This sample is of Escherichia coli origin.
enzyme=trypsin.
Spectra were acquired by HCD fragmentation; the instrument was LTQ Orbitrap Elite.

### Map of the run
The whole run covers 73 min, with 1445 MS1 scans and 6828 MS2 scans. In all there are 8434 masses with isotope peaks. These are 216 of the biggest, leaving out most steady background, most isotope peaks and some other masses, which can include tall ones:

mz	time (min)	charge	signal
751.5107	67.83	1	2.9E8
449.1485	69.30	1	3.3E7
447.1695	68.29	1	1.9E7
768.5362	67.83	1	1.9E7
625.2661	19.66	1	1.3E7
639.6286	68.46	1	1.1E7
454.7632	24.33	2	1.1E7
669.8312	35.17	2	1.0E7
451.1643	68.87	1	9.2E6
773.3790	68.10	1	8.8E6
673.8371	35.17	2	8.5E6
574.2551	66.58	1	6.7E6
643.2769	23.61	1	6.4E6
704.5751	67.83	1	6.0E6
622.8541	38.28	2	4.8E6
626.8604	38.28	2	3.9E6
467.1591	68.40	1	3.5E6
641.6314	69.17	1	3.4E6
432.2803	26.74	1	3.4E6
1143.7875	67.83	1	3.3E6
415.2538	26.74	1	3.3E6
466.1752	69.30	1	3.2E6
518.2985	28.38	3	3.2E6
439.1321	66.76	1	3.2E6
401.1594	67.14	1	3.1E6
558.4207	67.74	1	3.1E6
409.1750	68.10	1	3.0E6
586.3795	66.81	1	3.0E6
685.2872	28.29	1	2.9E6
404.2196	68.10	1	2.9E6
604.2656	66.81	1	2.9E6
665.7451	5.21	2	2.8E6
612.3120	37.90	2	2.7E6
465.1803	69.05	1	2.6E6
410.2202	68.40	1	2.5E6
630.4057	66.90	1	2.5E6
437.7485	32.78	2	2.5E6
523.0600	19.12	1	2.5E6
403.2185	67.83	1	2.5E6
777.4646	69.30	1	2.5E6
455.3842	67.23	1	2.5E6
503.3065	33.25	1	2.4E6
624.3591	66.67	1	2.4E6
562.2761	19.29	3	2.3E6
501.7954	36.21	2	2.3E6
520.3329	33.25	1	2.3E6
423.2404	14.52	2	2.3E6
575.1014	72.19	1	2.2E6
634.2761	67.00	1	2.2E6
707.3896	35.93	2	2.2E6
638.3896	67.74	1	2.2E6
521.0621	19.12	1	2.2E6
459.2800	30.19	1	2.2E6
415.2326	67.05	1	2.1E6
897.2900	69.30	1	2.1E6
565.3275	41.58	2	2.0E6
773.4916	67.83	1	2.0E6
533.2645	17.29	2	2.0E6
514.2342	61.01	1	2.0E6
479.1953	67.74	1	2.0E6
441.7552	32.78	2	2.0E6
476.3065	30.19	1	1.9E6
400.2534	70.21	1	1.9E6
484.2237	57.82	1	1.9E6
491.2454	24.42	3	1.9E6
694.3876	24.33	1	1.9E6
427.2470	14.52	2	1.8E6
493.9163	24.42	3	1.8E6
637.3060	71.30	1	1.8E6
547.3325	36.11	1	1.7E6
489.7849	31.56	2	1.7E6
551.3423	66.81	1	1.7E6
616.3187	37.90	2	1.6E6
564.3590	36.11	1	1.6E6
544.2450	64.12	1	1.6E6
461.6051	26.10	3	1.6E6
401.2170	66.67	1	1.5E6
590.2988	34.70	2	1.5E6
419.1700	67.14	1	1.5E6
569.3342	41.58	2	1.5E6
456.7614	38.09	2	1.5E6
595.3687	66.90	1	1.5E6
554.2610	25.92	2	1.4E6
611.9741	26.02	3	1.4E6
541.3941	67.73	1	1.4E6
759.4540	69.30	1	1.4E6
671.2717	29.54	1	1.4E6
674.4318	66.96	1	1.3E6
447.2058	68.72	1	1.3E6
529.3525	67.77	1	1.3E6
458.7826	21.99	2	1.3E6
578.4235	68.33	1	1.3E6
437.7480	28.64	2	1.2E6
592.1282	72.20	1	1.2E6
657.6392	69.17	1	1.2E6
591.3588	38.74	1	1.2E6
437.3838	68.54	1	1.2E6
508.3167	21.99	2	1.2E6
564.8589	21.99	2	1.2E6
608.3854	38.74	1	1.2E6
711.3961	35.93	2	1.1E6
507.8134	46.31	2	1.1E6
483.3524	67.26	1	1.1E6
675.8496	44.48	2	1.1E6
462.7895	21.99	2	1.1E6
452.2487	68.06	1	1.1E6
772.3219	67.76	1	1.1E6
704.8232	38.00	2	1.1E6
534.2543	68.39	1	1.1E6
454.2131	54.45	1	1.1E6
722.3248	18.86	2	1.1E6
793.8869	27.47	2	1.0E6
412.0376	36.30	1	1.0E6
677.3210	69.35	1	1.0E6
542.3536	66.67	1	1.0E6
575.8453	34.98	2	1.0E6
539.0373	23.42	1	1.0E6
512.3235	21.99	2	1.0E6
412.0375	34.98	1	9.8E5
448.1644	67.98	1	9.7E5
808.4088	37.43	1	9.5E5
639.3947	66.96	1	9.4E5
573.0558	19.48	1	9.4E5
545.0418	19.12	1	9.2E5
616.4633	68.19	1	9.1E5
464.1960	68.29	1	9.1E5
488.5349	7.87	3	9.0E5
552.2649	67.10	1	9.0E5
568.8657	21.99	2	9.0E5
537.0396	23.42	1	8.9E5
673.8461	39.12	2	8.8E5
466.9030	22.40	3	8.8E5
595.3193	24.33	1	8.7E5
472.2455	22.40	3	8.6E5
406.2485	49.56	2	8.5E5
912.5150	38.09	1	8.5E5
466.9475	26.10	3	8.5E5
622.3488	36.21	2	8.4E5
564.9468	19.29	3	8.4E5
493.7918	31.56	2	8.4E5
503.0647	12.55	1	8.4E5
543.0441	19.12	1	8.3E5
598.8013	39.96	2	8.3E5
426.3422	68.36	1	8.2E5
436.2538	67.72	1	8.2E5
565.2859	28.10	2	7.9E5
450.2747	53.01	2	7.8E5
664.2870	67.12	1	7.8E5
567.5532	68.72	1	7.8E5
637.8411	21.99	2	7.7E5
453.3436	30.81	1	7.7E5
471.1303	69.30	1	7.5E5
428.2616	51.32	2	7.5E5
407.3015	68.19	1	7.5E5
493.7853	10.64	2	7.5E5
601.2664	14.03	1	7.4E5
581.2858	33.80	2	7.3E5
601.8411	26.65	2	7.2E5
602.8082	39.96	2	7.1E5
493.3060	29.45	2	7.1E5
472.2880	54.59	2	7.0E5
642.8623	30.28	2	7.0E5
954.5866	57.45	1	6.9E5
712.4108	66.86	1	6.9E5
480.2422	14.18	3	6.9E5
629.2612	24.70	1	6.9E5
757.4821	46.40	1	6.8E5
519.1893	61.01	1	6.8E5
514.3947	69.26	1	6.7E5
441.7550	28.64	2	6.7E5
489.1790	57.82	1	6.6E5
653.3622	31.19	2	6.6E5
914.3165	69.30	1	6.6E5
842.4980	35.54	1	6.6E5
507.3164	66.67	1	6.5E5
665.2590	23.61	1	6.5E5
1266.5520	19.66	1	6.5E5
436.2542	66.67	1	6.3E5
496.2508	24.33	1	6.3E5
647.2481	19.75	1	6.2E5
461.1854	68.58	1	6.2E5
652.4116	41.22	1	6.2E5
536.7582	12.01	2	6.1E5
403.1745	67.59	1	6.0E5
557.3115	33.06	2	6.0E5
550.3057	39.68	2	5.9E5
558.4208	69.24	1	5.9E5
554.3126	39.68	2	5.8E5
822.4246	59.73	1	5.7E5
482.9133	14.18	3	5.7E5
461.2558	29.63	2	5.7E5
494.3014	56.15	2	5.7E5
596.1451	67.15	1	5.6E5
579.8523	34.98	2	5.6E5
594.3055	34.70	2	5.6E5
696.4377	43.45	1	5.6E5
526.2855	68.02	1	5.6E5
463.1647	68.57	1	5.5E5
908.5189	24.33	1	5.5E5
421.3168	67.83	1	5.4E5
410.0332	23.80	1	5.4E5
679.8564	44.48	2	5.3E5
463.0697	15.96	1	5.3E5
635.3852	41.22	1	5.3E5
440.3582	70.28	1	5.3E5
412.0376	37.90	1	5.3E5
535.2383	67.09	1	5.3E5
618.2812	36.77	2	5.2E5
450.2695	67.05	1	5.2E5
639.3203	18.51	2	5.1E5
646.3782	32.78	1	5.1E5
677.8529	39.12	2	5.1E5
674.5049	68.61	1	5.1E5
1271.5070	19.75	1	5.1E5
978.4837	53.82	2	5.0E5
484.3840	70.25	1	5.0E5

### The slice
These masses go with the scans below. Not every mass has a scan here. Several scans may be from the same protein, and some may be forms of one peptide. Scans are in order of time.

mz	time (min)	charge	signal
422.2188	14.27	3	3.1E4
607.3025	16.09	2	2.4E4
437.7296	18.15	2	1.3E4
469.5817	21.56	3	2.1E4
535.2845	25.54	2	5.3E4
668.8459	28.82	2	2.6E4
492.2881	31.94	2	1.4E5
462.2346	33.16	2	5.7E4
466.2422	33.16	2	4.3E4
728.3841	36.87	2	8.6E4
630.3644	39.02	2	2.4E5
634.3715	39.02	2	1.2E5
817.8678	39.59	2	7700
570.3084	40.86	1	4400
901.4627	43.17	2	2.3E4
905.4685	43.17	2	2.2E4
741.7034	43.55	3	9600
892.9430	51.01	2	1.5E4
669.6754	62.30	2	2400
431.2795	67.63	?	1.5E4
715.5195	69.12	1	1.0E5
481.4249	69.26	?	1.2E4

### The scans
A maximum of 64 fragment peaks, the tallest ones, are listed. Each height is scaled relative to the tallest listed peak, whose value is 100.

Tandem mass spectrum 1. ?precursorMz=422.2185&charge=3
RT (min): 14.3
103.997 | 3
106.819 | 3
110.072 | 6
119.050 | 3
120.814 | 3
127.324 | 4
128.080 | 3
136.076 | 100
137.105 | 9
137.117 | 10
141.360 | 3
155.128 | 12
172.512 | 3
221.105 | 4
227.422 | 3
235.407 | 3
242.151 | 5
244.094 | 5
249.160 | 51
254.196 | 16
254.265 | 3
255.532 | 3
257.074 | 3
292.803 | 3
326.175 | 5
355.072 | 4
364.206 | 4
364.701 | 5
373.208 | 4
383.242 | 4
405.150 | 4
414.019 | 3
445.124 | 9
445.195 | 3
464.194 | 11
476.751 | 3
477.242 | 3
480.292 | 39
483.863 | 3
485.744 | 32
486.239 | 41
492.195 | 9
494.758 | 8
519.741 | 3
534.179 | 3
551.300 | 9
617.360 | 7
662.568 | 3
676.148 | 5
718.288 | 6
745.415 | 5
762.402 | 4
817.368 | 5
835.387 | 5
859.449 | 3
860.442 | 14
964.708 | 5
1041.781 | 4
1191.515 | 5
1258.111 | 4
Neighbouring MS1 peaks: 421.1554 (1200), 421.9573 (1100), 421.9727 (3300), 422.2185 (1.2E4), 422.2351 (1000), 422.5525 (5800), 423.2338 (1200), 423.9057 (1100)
Top candidate: YIQDQHPEVK[Label:13C(6)15N(2)] (99%)
Source protein: ABC transporter arginine-binding protein 1 (artJ, P30860)
Matched peaks: 110.07 (immonium H); 136.08 (immonium Y); 137.12 (y1-H2O); 155.13 (y1); 242.15 (internal-IQ); 244.09 (internal-QD); 249.16 (a2); 254.20 (y2); 326.18 (internal-PEV); 364.21 (y6-H2O++); 364.70 (y6-NH3++); 373.21 (y6++); 383.24 (y3); 480.29 (y4); 485.74 (y8-H2O++); 486.24 (y8-NH3++); 494.76 (y8++); 551.30 (y9++); 617.36 (y5); 745.42 (y6); 860.44 (y7)

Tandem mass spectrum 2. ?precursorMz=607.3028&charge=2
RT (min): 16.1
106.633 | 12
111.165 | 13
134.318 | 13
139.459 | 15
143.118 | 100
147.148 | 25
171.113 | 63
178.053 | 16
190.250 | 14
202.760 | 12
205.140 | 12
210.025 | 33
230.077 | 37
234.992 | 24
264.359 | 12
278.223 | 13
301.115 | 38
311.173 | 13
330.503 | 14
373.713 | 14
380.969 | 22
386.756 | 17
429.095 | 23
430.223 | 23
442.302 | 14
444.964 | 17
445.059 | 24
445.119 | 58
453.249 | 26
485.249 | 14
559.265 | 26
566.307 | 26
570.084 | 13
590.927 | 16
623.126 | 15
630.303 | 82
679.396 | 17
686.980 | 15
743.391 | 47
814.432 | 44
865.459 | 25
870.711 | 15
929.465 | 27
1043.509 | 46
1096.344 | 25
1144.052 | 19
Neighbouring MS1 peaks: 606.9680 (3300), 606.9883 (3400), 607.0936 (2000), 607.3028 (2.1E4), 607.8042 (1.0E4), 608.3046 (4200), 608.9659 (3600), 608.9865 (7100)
Top candidate: AVNDAIAEM[Oxidation]QK[Label:13C(6)15N(2)] (99%)
Source protein: L-cystine-binding protein TcyJ (tcyJ, P0AEM9)
Matched peaks: 143.12 (a2); 171.11 (b2); 230.08 (internal-ND); 301.12 (internal-NDA); 430.22 (y3); 559.27 (y4); 566.31 (b6-H2O); 630.30 (y5); 679.40 (y6-CH4SO); 743.39 (y6); 814.43 (y7); 865.46 (y8-CH4SO); 929.47 (y8); 1043.51 (y9)

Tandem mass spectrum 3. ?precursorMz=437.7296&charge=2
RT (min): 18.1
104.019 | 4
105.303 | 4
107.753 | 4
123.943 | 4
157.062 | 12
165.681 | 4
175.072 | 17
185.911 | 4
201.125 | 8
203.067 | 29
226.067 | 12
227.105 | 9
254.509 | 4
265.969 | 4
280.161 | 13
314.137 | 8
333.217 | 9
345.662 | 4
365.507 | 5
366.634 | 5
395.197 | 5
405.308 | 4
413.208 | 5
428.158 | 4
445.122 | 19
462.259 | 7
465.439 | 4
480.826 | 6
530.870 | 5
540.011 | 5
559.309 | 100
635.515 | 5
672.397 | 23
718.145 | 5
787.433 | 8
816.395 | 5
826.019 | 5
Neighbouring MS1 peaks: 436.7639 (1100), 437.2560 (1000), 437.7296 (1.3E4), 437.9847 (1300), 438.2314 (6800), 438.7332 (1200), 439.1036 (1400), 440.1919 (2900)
Top candidate: SDLPESVK (99%)
Source protein: Putative cation transport regulator ChaB (chaB, P0AE65)
Matched peaks: 175.07 (a2); 203.07 (b2); 227.11 (internal-PE); 280.16 (y5++); 314.14 (internal-PES); 333.22 (y3); 395.20 (b4-H2O); 413.21 (b4); 462.26 (y4); 559.31 (y5); 672.40 (y6); 787.43 (y7)

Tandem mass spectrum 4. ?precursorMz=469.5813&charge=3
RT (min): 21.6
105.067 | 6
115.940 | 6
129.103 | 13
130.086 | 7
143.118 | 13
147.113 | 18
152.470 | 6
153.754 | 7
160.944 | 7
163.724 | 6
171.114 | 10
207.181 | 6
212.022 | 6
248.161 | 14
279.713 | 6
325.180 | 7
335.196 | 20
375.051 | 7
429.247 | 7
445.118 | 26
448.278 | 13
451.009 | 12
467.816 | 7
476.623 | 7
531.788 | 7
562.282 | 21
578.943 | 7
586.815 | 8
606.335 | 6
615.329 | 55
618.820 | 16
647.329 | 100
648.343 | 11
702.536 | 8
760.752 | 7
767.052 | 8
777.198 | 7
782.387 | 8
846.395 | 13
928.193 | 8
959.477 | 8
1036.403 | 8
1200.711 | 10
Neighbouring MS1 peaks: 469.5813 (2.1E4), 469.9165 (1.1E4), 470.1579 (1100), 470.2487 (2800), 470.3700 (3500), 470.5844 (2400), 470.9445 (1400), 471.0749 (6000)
Top candidate: LGLM[Oxidation]REQDISTK (99%)
Source protein: Uracil phosphoribosyltransferase (upp, P0A8F2)
Matched peaks: 129.10 (y1-H2O); 130.09 (y1-NH3); 143.12 (a2); 147.11 (y1); 171.11 (b2); 248.16 (y2); 335.20 (y3); 448.28 (y4); 562.28 (y9++); 586.82 (y10-CH4SO++); 615.33 (y11-CH4SO++); 618.82 (y10++); 647.33 (y11++); 959.48 (b8)

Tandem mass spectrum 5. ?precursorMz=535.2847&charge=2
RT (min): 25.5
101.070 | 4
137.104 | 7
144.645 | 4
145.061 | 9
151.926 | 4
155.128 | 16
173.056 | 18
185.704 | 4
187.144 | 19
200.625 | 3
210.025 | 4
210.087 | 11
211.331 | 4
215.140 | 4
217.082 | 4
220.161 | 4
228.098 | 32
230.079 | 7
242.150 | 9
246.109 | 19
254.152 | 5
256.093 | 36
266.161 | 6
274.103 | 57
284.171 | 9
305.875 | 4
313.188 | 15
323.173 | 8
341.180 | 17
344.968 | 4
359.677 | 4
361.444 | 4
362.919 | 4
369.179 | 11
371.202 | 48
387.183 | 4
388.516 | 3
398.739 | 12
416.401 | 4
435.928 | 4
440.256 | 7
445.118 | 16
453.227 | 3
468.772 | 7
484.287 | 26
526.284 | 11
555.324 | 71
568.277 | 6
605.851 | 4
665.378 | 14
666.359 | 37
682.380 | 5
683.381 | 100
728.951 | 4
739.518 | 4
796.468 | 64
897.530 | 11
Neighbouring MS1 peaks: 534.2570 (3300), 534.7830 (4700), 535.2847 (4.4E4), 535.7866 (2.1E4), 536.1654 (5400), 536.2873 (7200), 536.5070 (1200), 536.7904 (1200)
Top candidate: DGTLQALSEK[Label:13C(6)15N(2)] (99%)
Source protein: L-cystine-binding protein TcyJ (tcyJ, P0AEM9)
Matched peaks: 101.07 (immonium Q); 145.06 (a2); 155.13 (y1); 173.06 (b2); 187.14 (internal-TL-CO); 215.14 (internal-TL); 217.08 (internal-SE); 242.15 (internal-LQ); 246.11 (a3); 256.09 (b3-H2O); 266.16 (y2-H2O); 274.10 (b3); 284.17 (y2); 313.19 (internal-LQA); 369.18 (b4-H2O); 371.20 (y3); 387.18 (b4); 398.74 (y7++); 440.26 (y8-H2O++); 468.77 (y9-H2O++); 484.29 (y4); 526.28 (precursor-H2O++); 555.32 (y5); 568.28 (b6-H2O); 665.38 (y6-H2O); 666.36 (y6-NH3); 683.38 (y6); 796.47 (y7)

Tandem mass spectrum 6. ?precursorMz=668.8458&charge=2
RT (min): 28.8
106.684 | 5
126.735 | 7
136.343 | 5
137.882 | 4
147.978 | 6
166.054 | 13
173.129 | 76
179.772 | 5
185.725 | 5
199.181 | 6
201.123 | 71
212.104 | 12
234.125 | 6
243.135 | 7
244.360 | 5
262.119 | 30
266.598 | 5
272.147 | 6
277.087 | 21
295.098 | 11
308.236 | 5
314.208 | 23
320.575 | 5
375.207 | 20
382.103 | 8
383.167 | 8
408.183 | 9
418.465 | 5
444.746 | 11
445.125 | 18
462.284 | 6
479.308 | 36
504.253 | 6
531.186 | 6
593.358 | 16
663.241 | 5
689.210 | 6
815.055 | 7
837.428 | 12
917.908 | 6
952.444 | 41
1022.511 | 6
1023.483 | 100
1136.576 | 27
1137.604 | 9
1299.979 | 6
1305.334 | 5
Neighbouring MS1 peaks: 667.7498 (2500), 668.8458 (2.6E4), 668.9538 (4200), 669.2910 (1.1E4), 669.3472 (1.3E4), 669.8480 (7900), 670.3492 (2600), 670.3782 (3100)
Top candidate: SLIADEDNPNLK[Label:13C(6)15N(2)] (99%)
Source protein: Iron-sulfur cluster insertion protein ErpA (erpA, P0ACC5)
Matched peaks: 173.13 (a2); 201.12 (b2); 212.10 (internal-NP); 314.21 (b3); 462.28 (y4-NH3); 479.31 (y4); 593.36 (y5); 837.43 (y7); 952.44 (y8); 1023.48 (y9); 1136.58 (y10)

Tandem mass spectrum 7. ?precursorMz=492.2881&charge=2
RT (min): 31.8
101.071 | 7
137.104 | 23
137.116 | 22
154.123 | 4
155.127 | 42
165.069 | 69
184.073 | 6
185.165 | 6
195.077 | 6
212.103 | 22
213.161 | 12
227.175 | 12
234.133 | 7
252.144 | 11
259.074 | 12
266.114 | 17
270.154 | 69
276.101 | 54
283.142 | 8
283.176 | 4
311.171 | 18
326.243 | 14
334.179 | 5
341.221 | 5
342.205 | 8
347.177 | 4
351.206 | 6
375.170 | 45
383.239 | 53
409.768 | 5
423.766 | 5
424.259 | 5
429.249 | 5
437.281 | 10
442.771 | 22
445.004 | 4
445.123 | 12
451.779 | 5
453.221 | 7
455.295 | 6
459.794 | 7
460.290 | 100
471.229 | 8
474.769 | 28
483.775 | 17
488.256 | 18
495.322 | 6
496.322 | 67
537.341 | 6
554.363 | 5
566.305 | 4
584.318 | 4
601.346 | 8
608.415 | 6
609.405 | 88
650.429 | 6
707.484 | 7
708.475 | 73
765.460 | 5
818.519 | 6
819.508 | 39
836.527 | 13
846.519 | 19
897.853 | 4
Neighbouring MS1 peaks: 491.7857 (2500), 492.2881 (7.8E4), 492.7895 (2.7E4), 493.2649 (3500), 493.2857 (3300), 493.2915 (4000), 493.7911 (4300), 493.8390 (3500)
Top candidate: M[Oxidation]QVILLDK[Label:13C(6)15N(2)] (99%)
Source protein: Large ribosomal subunit protein bL9 (rplI, P0A7R3)
Matched peaks: 101.07 (immonium Q); 137.12 (y1-H2O); 155.13 (y1); 185.17 (internal-VI-CO); 212.10 (b2-CH4SO); 213.16 (internal-VI); 227.18 (internal-IL); 252.14 (y2-H2O); 259.07 (b2-NH3); 270.15 (y2); 276.10 (b2); 311.17 (b3-CH4SO); 326.24 (internal-VIL); 341.22 (internal-QVI); 342.21 (internal-LLD); 347.18 (a3); 375.17 (b3); 383.24 (y3); 409.77 (y7-H2O++); 424.26 (b4-CH4SO); 460.29 (precursor-CH4SO++); 471.23 (b4-NH3); 483.78 (precursor-NH3++); 488.26 (b4); 496.32 (y4); 537.34 (b5-CH4SO); 609.41 (y5); 650.43 (b6-CH4SO); 708.48 (y6); 765.46 (b7-CH4SO); 818.52 (y7-H2O); 819.51 (y7-NH3); 836.53 (y7)

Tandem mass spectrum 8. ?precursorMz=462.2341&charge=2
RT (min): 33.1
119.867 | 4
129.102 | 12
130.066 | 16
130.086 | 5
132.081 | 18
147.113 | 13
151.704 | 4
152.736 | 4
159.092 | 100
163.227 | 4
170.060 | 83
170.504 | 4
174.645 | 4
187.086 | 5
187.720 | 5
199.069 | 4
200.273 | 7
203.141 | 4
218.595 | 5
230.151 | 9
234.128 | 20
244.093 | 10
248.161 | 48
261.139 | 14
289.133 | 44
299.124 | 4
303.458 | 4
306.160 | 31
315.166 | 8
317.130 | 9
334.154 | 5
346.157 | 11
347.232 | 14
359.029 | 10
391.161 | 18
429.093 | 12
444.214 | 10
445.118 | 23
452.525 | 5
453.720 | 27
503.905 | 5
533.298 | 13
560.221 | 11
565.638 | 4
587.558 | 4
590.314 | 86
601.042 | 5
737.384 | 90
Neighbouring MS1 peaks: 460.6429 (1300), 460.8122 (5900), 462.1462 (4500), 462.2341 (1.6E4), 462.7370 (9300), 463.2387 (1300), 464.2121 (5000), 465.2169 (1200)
Top candidate: WFGADVTK (99%)
Source protein: L-cystine-binding protein TcyJ (tcyJ, P0AEM9)
Matched peaks: 129.10 (y1-H2O); 130.09 (y1-NH3); 147.11 (y1); 159.09 (immonium W); 230.15 (y2-H2O); 244.09 (internal-GAD); 248.16 (y2); 306.16 (a2); 334.15 (b2); 347.23 (y3); 391.16 (internal-FGAD); 453.72 (precursor-NH3++); 533.30 (y5); 590.31 (y6); 737.38 (y7)

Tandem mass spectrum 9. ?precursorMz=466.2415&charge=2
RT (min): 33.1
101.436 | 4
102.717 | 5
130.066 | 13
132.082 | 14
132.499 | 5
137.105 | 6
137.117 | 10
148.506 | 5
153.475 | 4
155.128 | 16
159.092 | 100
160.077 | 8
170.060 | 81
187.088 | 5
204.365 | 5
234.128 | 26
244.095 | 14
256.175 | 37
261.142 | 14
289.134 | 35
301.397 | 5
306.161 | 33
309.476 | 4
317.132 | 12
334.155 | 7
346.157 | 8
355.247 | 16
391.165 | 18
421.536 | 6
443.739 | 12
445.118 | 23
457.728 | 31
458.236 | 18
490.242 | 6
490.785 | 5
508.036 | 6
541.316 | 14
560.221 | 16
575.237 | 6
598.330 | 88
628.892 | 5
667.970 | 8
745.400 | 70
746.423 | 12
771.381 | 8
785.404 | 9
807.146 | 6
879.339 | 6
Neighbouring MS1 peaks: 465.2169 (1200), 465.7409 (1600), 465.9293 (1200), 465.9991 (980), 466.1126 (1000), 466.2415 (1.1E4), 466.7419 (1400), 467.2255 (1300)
Against scan 8, this peptide measures about 8.01 Da heavier. Shared peaks include that scan's b2. Moved by the same mass: scan 8's y1 to 155.13, y2 to 256.18, y3 to 355.25, y5 to 541.32, y6 to 598.33.
Top candidate: WFGADVTK[Label:13C(6)15N(2)] (99%)
Source protein: L-cystine-binding protein TcyJ (tcyJ, P0AEM9)
Matched peaks: 137.12 (y1-H2O); 155.13 (y1); 159.09 (immonium W); 244.10 (internal-GAD); 256.18 (y2); 306.16 (a2); 334.16 (b2); 355.25 (y3); 391.17 (internal-FGAD); 457.73 (precursor-NH3++); 458.24 (precursor-NH3++ isotope); 541.32 (y5); 598.33 (y6); 745.40 (y7)

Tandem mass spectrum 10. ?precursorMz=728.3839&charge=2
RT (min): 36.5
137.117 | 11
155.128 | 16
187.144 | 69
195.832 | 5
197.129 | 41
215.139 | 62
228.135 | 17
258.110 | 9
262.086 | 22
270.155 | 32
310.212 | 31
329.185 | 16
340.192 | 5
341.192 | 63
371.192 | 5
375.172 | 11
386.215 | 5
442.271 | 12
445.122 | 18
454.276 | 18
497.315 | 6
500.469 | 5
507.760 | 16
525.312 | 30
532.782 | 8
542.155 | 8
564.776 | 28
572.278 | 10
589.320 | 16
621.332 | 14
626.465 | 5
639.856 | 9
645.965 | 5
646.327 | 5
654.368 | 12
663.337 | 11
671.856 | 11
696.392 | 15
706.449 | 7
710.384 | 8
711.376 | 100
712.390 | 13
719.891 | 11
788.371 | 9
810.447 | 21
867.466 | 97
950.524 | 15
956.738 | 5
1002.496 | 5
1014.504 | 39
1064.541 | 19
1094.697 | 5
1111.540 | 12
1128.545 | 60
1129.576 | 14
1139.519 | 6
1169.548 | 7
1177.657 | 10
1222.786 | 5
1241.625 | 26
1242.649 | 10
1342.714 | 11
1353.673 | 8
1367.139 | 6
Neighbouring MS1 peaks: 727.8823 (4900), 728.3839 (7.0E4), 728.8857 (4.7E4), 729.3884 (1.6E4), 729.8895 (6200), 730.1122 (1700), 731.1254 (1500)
Top candidate: ITLNM[Oxidation]GVGEAIADK[Label:13C(6)15N(2)] (99%)
Source protein: Large ribosomal subunit protein uL5 (rplE, P62401)
Matched peaks: 137.12 (y1-H2O); 155.13 (y1); 187.14 (a2); 197.13 (b2-H2O); 215.14 (b2); 228.14 (internal-LN); 258.11 (internal-GEA); 262.09 (internal-NM[Oxidation]); 270.16 (y2); 310.21 (b3-H2O); 329.19 (internal-TLN); 341.19 (y3); 371.19 (internal-GEAI); 375.17 (internal-LNM[Oxidation]); 442.27 (b4); 454.28 (y4); 507.76 (y10++); 525.31 (y5); 532.78 (y11-CH4SO++); 564.78 (y11++); 572.28 (b5-NH3); 589.32 (y12-CH4SO++); 621.33 (y12++); 646.33 (b6); 654.37 (y6); 663.34 (y13-NH3++); 671.86 (y13++); 696.39 (precursor-CH4SO++); 711.38 (y7); 712.39 (y7 isotope); 810.45 (y8); 867.47 (y9); 1002.50 (b10); 1014.50 (y10); 1064.54 (y11-CH4SO); 1111.54 (y11-NH3); 1128.55 (y11); 1241.63 (y12)

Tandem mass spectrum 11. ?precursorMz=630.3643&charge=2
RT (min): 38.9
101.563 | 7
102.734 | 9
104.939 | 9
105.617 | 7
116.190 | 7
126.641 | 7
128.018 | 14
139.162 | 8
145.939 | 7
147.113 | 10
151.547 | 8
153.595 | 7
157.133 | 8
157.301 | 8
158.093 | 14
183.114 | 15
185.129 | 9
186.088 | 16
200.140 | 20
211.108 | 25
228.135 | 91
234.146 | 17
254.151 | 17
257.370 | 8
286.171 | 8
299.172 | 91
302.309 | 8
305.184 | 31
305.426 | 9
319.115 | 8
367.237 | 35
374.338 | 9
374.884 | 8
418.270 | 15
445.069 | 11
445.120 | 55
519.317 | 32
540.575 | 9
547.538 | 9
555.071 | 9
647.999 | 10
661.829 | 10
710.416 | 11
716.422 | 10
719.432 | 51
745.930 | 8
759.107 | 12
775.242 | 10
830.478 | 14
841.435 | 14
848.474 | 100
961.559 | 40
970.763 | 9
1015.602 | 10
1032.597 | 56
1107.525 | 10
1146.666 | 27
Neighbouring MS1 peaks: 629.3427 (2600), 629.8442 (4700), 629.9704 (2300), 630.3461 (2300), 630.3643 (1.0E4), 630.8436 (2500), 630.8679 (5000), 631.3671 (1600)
Top candidate: INALETVTIASK (99%)
Source protein: Large ribosomal subunit protein bL9 (rplI, P0A7R3)
Matched peaks: 147.11 (y1); 157.13 (internal-AL-CO); 158.09 (internal-NA-CO); 185.13 (internal-AL); 186.09 (internal-NA); 200.14 (a2); 211.11 (b2-NH3); 228.14 (b2); 234.15 (y2); 299.17 (b3); 305.18 (y3); 418.27 (y4); 519.32 (y5); 719.43 (y7); 848.47 (y8); 961.56 (y9); 1032.60 (y10)

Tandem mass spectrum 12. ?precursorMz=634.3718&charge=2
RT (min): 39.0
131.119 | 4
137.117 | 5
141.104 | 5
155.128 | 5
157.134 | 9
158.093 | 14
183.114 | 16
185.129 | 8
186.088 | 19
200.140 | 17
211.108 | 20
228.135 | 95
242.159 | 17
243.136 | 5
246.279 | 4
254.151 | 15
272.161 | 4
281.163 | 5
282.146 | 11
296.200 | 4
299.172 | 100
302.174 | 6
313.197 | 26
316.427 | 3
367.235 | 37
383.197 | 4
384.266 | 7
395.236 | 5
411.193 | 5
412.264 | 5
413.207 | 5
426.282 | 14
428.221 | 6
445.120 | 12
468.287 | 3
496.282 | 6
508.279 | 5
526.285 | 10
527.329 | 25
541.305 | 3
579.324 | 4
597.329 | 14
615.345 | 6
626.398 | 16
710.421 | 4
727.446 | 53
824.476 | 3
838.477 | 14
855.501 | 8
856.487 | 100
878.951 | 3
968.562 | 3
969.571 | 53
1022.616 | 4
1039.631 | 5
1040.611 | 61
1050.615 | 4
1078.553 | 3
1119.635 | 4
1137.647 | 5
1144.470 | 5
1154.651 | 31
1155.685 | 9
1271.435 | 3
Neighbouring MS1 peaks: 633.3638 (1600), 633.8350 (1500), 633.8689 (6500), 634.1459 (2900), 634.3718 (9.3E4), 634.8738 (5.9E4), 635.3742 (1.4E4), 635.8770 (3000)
Relative to scan 11, the neutral mass is about 8.02 Da heavier. Shared peaks include that scan's b2 and b3. Moved by the same mass: scan 11's y1 to 155.13, y2 to 242.16, y3 to 313.20, y4 to 426.28, y5 to 527.33.
Top candidate: INALETVTIASK[Label:13C(6)15N(2)] (99%)
Source protein: Large ribosomal subunit protein bL9 (rplI, P0A7R3)
Matched peaks: 137.12 (y1-H2O); 155.13 (y1); 157.13 (internal-AL-CO); 158.09 (internal-NA-CO); 185.13 (internal-AL); 186.09 (internal-NA); 200.14 (a2); 211.11 (b2-NH3); 228.14 (b2); 242.16 (y2); 243.14 (internal-LE); 254.15 (internal-IAS-H2O); 272.16 (internal-IAS); 281.16 (b3-H2O); 282.15 (b3-NH3); 299.17 (b3); 302.17 (internal-TVT); 313.20 (y3); 426.28 (y4); 428.22 (internal-NALE); 527.33 (y5); 541.31 (b5); 626.40 (y6); 710.42 (y7-NH3); 727.45 (y7); 838.48 (y8-H2O); 856.49 (y8); 969.57 (y9); 1040.61 (y10); 1154.65 (y11)

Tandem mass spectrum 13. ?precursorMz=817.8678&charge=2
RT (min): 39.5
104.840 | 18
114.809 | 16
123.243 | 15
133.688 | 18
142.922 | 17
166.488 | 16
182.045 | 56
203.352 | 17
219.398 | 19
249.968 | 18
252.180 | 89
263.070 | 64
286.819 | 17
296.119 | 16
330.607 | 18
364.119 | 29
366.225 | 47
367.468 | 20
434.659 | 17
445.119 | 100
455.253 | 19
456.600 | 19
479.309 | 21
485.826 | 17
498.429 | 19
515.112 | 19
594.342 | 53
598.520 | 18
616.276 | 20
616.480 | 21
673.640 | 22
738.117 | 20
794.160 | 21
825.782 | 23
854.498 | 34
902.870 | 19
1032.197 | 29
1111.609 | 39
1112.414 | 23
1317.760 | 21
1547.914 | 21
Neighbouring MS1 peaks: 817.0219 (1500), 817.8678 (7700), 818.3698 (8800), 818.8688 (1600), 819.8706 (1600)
Top candidate: DM[Oxidation]TC[Carbamidomethyl]QEFIDLNPK[Label:13C(6)15N(2)] (99%)
Source protein: Acid stress chaperone HdeB (hdeB, P0AET2)
Matched peaks: 252.18 (y2); 263.07 (b2); 364.12 (b3); 366.23 (y3); 479.31 (y4); 594.34 (y5); 854.50 (y7); 1111.61 (y9)

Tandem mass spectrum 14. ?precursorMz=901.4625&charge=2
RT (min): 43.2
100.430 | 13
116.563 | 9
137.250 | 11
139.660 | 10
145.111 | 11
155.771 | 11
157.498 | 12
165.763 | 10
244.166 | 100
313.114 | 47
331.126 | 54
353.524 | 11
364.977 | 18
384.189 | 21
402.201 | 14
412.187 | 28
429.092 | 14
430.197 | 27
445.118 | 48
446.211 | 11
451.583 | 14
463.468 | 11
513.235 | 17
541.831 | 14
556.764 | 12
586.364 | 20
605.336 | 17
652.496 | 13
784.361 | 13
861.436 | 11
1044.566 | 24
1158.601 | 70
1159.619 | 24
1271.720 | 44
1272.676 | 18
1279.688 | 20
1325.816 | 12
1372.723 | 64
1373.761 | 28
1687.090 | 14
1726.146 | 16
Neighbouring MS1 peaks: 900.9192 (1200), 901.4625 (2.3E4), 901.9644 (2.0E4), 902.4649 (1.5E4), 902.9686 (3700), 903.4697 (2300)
Top candidate: GGDTVTLNETDLTQIPK (90%)
Source protein: Acid stress chaperone HdeB (hdeB, P0AET2)
Matched peaks: 244.17 (y2); 313.11 (b4-H2O); 331.13 (b4); 402.20 (a5); 412.19 (b5-H2O); 430.20 (b5); 513.24 (b6-H2O); 586.36 (y5); 1044.57 (y9); 1158.60 (y10); 1159.62 (y10 isotope); 1271.72 (y11); 1372.72 (y12)

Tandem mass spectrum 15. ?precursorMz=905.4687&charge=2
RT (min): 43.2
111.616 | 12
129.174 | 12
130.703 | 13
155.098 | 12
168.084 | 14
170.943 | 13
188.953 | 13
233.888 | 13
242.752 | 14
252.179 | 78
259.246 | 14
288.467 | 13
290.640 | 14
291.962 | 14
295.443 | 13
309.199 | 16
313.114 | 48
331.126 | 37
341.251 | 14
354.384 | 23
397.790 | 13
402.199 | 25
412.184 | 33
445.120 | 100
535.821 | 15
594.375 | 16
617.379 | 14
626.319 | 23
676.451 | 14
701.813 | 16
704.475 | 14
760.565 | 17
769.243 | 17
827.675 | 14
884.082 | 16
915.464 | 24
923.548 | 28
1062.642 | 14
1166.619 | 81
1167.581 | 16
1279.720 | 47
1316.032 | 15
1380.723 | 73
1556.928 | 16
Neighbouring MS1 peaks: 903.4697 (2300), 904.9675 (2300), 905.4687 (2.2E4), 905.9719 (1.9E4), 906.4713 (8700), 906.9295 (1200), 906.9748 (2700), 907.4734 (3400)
Against scan 14, the neutral mass is about 8.01 Da heavier. Shared peaks include scan 14's b4. Moved by the same mass: scan 14's y2 to 252.18, y5 to 594.38, y10 to 1166.62, y11 to 1279.72, y12 to 1380.72.
Top candidate: GGDTVTLNETDLTQIPK[Label:13C(6)15N(2)] (90%)
Source protein: Acid stress chaperone HdeB (hdeB, P0AET2)
Matched peaks: 252.18 (y2); 313.11 (b4-H2O); 331.13 (b4); 412.18 (b5-H2O); 594.38 (y5); 626.32 (b7-H2O); 923.55 (y8); 1166.62 (y10); 1279.72 (y11); 1380.72 (y12)

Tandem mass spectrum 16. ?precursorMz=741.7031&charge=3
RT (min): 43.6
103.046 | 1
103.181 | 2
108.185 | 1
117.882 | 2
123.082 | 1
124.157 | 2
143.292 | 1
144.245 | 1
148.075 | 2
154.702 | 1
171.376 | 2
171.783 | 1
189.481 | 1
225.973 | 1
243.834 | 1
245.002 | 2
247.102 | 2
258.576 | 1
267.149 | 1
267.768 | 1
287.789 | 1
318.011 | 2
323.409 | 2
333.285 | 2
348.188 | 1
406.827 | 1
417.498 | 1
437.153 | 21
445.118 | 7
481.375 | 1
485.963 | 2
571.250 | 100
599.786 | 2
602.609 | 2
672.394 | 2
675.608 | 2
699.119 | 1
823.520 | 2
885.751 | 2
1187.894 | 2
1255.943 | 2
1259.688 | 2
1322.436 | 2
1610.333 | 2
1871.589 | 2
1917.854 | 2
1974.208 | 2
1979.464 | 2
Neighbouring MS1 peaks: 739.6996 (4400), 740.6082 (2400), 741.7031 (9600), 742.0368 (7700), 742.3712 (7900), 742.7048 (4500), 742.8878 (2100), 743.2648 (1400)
Top candidate: GYQHIM[Oxidation]R[Label:13C(6)15N(4)]TAGLDSSQGPTAAK[Label:13C(6)15N(2)] (60%) or RSYRMLTLSDGHLHGGVGHE selected as M+1 (5%)
More than one peptide fits the precursor and some of the fragments.
Source protein: Leucine-specific-binding protein (livK, P04816), if the peptide is right
Matched peaks (first sequence): no ion series assigned

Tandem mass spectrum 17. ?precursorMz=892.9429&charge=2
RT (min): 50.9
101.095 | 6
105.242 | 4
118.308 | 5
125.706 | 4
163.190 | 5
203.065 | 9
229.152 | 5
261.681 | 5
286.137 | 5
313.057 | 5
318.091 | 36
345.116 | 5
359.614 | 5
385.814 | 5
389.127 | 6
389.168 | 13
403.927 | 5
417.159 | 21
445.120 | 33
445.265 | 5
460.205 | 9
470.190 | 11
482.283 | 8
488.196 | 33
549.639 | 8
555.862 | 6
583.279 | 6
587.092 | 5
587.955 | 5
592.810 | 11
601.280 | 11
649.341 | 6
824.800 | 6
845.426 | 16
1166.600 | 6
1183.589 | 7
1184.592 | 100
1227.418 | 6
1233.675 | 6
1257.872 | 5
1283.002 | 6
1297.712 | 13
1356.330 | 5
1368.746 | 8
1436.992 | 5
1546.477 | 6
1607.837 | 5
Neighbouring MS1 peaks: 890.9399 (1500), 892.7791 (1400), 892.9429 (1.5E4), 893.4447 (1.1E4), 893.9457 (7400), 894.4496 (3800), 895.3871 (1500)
Top candidate: SDDVALPLEFTDAAANK[Label:13C(6)15N(2)] (90%)
Source protein: Iron-sulfur cluster insertion protein ErpA (erpA, P0ACC5)
Matched peaks: 203.07 (b2); 286.14 (internal-DVA); 318.09 (b3); 389.17 (a4); 417.16 (b4); 460.21 (a5); 470.19 (b5-H2O); 482.28 (y5); 488.20 (b5); 583.28 (b6-H2O); 592.81 (y11++); 601.28 (b6); 649.34 (y12++); 845.43 (y8); 1166.60 (y11-H2O); 1184.59 (y11); 1297.71 (y12); 1368.75 (y13)

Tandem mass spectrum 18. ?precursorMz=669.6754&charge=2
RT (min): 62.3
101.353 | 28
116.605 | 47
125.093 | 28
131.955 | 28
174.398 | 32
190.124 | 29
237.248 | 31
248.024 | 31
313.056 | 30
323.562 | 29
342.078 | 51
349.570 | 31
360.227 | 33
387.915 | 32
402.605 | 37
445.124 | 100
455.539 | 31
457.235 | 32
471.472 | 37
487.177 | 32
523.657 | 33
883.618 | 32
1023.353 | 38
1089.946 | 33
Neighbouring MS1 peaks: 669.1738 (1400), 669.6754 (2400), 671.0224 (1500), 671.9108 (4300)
Top candidate: no reliable match

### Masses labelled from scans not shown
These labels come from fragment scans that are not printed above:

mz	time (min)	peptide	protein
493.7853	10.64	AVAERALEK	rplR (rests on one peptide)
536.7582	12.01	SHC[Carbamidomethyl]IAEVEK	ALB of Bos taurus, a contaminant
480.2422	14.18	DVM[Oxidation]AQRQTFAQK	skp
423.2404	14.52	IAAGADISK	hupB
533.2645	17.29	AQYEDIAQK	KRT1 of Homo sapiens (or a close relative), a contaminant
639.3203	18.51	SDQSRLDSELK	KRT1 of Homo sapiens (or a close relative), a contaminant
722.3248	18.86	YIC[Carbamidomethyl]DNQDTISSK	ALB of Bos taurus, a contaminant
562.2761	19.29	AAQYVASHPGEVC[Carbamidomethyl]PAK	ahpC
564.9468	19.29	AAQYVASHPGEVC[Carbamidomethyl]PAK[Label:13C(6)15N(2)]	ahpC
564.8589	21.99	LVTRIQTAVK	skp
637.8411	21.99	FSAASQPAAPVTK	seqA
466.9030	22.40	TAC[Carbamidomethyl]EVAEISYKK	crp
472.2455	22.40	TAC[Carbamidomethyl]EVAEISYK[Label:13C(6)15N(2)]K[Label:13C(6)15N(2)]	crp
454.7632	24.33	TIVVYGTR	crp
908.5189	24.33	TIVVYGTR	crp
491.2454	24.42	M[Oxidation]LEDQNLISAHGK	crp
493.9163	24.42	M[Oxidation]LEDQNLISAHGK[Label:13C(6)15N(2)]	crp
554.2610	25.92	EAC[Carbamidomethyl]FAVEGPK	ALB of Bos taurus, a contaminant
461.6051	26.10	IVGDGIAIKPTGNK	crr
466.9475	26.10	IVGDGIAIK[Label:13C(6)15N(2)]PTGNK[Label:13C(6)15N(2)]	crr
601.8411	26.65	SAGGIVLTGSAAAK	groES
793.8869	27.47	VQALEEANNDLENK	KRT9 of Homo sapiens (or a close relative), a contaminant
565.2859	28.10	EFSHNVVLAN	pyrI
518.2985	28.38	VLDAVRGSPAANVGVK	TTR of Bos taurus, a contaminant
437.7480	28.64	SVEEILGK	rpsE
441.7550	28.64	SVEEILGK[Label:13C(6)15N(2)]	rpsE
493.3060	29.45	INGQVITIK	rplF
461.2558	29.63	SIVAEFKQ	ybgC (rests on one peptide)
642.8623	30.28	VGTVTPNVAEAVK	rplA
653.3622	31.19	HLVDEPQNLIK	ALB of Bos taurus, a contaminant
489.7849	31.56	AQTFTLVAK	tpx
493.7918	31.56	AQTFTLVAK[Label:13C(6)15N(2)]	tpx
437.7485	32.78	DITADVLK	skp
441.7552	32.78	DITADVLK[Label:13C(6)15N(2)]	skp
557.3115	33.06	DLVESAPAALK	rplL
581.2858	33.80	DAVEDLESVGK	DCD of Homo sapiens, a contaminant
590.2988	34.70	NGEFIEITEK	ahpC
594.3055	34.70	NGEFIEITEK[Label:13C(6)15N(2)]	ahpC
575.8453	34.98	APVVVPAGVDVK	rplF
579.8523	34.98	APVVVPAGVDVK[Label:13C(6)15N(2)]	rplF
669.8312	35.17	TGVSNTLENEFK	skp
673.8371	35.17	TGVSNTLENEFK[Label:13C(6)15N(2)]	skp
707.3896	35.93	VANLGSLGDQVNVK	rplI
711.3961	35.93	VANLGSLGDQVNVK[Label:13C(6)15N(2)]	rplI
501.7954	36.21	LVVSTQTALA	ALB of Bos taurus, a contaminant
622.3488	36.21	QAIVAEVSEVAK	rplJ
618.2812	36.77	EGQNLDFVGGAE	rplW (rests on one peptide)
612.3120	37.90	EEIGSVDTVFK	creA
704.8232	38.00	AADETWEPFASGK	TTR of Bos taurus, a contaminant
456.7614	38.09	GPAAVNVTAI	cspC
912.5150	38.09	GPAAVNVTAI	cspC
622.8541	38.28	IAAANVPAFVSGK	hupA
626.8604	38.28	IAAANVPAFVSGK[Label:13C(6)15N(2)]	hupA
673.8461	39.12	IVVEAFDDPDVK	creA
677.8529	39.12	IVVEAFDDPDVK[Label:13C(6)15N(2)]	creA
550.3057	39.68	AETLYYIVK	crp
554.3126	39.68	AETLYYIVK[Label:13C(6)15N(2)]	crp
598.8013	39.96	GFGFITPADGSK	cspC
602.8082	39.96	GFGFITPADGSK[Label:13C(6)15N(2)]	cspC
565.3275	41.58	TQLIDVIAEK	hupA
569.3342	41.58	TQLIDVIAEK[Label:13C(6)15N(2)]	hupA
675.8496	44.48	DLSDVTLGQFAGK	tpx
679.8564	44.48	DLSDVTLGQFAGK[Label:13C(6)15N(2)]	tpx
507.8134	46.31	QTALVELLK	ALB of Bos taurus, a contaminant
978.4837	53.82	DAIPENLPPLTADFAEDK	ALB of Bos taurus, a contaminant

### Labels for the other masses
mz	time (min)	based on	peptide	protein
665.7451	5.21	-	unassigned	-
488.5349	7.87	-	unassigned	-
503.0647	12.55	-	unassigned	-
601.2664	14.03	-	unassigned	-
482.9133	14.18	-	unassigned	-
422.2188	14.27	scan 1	YIQDQHPEVK[Label:13C(6)15N(2)]	artJ
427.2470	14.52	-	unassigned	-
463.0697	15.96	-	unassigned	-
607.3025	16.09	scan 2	AVNDAIAEM[Oxidation]QK[Label:13C(6)15N(2)]	tcyJ
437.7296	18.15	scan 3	SDLPESVK	chaB
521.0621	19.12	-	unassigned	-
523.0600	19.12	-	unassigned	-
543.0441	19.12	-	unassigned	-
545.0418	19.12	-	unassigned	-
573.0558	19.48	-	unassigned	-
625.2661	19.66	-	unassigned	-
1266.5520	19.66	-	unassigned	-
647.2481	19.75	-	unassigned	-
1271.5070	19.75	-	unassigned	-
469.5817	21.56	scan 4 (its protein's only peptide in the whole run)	LGLM[Oxidation]REQDISTK	upp (rests on one peptide)
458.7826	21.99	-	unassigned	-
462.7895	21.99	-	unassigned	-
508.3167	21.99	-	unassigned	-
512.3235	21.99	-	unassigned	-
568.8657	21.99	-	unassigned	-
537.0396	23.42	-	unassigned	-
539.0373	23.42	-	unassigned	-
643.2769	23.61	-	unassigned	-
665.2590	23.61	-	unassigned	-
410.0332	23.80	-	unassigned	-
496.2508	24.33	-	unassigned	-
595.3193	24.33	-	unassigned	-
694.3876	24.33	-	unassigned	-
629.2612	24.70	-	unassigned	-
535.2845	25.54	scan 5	DGTLQALSEK[Label:13C(6)15N(2)]	tcyJ
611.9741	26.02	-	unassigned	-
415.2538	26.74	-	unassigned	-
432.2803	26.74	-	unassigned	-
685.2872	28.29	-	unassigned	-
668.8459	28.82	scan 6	SLIADEDNPNLK[Label:13C(6)15N(2)]	erpA
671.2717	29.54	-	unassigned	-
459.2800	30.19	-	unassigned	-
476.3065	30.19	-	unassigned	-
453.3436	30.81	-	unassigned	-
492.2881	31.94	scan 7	M[Oxidation]QVILLDK[Label:13C(6)15N(2)]	rplI
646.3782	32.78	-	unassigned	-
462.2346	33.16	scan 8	WFGADVTK	tcyJ
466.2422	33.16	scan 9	WFGADVTK[Label:13C(6)15N(2)]	tcyJ
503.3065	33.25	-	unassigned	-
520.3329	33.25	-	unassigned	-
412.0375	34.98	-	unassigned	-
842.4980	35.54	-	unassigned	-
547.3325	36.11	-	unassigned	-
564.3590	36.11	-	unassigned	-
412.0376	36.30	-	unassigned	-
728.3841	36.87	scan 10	ITLNM[Oxidation]GVGEAIADK[Label:13C(6)15N(2)]	rplE
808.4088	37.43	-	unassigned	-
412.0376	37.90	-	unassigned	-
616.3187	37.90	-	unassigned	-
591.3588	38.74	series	probably a PEG-type polymer or detergent, one of a series with steps of C2H4O	-
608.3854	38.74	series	probably a PEG-type polymer or detergent, one of a series with steps of C2H4O	-
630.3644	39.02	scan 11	INALETVTIASK	rplI
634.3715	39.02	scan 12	INALETVTIASK[Label:13C(6)15N(2)]	rplI
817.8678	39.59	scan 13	DM[Oxidation]TC[Carbamidomethyl]QEFIDLNPK[Label:13C(6)15N(2)]	hdeB
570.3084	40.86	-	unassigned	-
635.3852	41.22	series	probably a PEG-type polymer or detergent, one of a series with steps of C2H4O	-
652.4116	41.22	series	probably a PEG-type polymer or detergent, one of a series with steps of C2H4O	-
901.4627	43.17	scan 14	GGDTVTLNETDLTQIPK	hdeB
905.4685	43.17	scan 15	GGDTVTLNETDLTQIPK[Label:13C(6)15N(2)]	hdeB
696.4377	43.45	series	probably a PEG-type polymer or detergent, one of a series with steps of C2H4O	-
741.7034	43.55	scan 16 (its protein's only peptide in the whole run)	GYQHIM[Oxidation]R[Label:13C(6)15N(4)]TAGLDSSQGPTAAK[Label:13C(6)15N(2)] (uncertain)	livK, if the peptide is right (rests on one peptide)
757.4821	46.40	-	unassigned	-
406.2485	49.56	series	probably a PEG-type polymer or detergent, one of a series with steps of C2H4O	-
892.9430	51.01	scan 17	SDDVALPLEFTDAAANK[Label:13C(6)15N(2)]	erpA
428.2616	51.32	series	probably a PEG-type polymer or detergent, one of a series with steps of C2H4O	-
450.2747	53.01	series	probably a PEG-type polymer or detergent, one of a series with steps of C2H4O	-
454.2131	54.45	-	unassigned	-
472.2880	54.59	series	probably a PEG-type polymer or detergent, one of a series with steps of C2H4O	-
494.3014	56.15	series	probably a PEG-type polymer or detergent, one of a series with steps of C2H4O	-
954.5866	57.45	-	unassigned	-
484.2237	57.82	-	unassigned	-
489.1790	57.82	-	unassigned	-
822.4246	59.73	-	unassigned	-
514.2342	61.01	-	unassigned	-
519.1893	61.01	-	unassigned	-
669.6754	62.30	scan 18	unassigned	-
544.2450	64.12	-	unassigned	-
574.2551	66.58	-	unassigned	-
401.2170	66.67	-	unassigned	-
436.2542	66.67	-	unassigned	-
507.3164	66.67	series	probably a PEG-type polymer or detergent, one of a series with steps of C2H4O	-
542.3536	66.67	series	probably a PEG-type polymer or detergent, one of a series with steps of C2H4O	-
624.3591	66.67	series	probably a PEG-type polymer or detergent, one of a series with steps of C2H4O	-
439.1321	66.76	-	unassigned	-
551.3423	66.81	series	probably a PEG-type polymer or detergent, one of a series with steps of C2H4O	-
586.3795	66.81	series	probably a PEG-type polymer or detergent, one of a series with steps of C2H4O	-
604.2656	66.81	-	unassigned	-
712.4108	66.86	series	probably a PEG-type polymer or detergent, one of a series with steps of C2H4O	-
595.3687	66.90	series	probably a PEG-type polymer or detergent, one of a series with steps of C2H4O	-
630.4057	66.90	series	probably a PEG-type polymer or detergent, one of a series with steps of C2H4O	-
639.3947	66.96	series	probably a PEG-type polymer or detergent, one of a series with steps of C2H4O	-
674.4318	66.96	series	probably a PEG-type polymer or detergent, one of a series with steps of C2H4O	-
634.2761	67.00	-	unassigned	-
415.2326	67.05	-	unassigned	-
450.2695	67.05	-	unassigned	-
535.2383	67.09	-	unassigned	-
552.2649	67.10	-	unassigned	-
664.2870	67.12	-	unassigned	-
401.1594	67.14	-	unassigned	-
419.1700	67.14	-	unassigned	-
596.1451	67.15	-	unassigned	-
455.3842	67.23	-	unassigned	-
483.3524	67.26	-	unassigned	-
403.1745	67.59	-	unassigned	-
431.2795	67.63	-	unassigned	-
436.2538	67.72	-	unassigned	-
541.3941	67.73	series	probably a PEG-type polymer or detergent, one of a series with steps of C2H4O	-
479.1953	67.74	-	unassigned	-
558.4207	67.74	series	probably a PEG-type polymer or detergent, one of a series with steps of C2H4O	-
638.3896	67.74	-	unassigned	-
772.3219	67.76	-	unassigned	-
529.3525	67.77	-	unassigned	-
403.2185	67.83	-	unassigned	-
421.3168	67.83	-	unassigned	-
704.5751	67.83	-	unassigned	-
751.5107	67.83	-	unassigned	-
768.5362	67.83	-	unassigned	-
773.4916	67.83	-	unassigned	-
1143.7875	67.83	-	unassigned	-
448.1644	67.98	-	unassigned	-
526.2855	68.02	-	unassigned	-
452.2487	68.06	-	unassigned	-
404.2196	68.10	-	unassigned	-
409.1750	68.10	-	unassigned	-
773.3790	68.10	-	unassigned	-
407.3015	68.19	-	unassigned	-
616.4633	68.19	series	probably a PEG-type polymer or detergent, one of a series with steps of C2H4O	-
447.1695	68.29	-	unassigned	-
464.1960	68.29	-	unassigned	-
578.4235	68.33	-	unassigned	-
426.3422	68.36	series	probably a PEG-type polymer or detergent, one of a series with steps of C2H4O	-
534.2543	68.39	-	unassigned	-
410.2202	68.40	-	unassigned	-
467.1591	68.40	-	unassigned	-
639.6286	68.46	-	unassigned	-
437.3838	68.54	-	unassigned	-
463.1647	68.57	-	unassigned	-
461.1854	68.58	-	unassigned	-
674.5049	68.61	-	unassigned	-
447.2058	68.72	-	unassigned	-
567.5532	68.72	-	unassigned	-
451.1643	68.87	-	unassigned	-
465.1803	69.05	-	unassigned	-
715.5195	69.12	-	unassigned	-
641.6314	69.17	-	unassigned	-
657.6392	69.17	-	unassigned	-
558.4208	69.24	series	probably a PEG-type polymer or detergent, one of a series with steps of C2H4O	-
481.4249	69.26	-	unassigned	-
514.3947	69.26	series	probably a PEG-type polymer or detergent, one of a series with steps of C2H4O	-
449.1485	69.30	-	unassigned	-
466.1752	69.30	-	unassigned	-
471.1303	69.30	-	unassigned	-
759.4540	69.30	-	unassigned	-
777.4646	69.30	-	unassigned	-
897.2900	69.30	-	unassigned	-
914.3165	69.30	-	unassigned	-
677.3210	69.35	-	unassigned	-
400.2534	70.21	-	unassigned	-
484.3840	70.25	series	probably a PEG-type polymer or detergent, one of a series with steps of C2H4O	-
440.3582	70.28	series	probably a PEG-type polymer or detergent, one of a series with steps of C2H4O	-
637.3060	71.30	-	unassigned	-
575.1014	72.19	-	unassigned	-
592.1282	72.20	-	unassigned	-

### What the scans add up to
- Scans 2, 5, 8 and 9: 3 peptides of L-cystine-binding protein TcyJ (tcyJ, P0AEM9). These scans cover residues 238-266 of its 266 residues.
- Scans 6 and 17: 2 peptides of Iron-sulfur cluster insertion protein ErpA (erpA, P0ACC5). These scans cover residues 2-18 and 21-32 of its 114 residues.
- Scans 7, 11 and 12: 2 peptides of Large ribosomal subunit protein bL9 (rplI, P0A7R3). These scans cover residues 1-8 and 72-83 of its 149 residues.
- Scans 13, 14 and 15: 2 peptides of Acid stress chaperone HdeB (hdeB, P0AET2). These scans cover residues 36-48 and 66-82 of its 108 residues.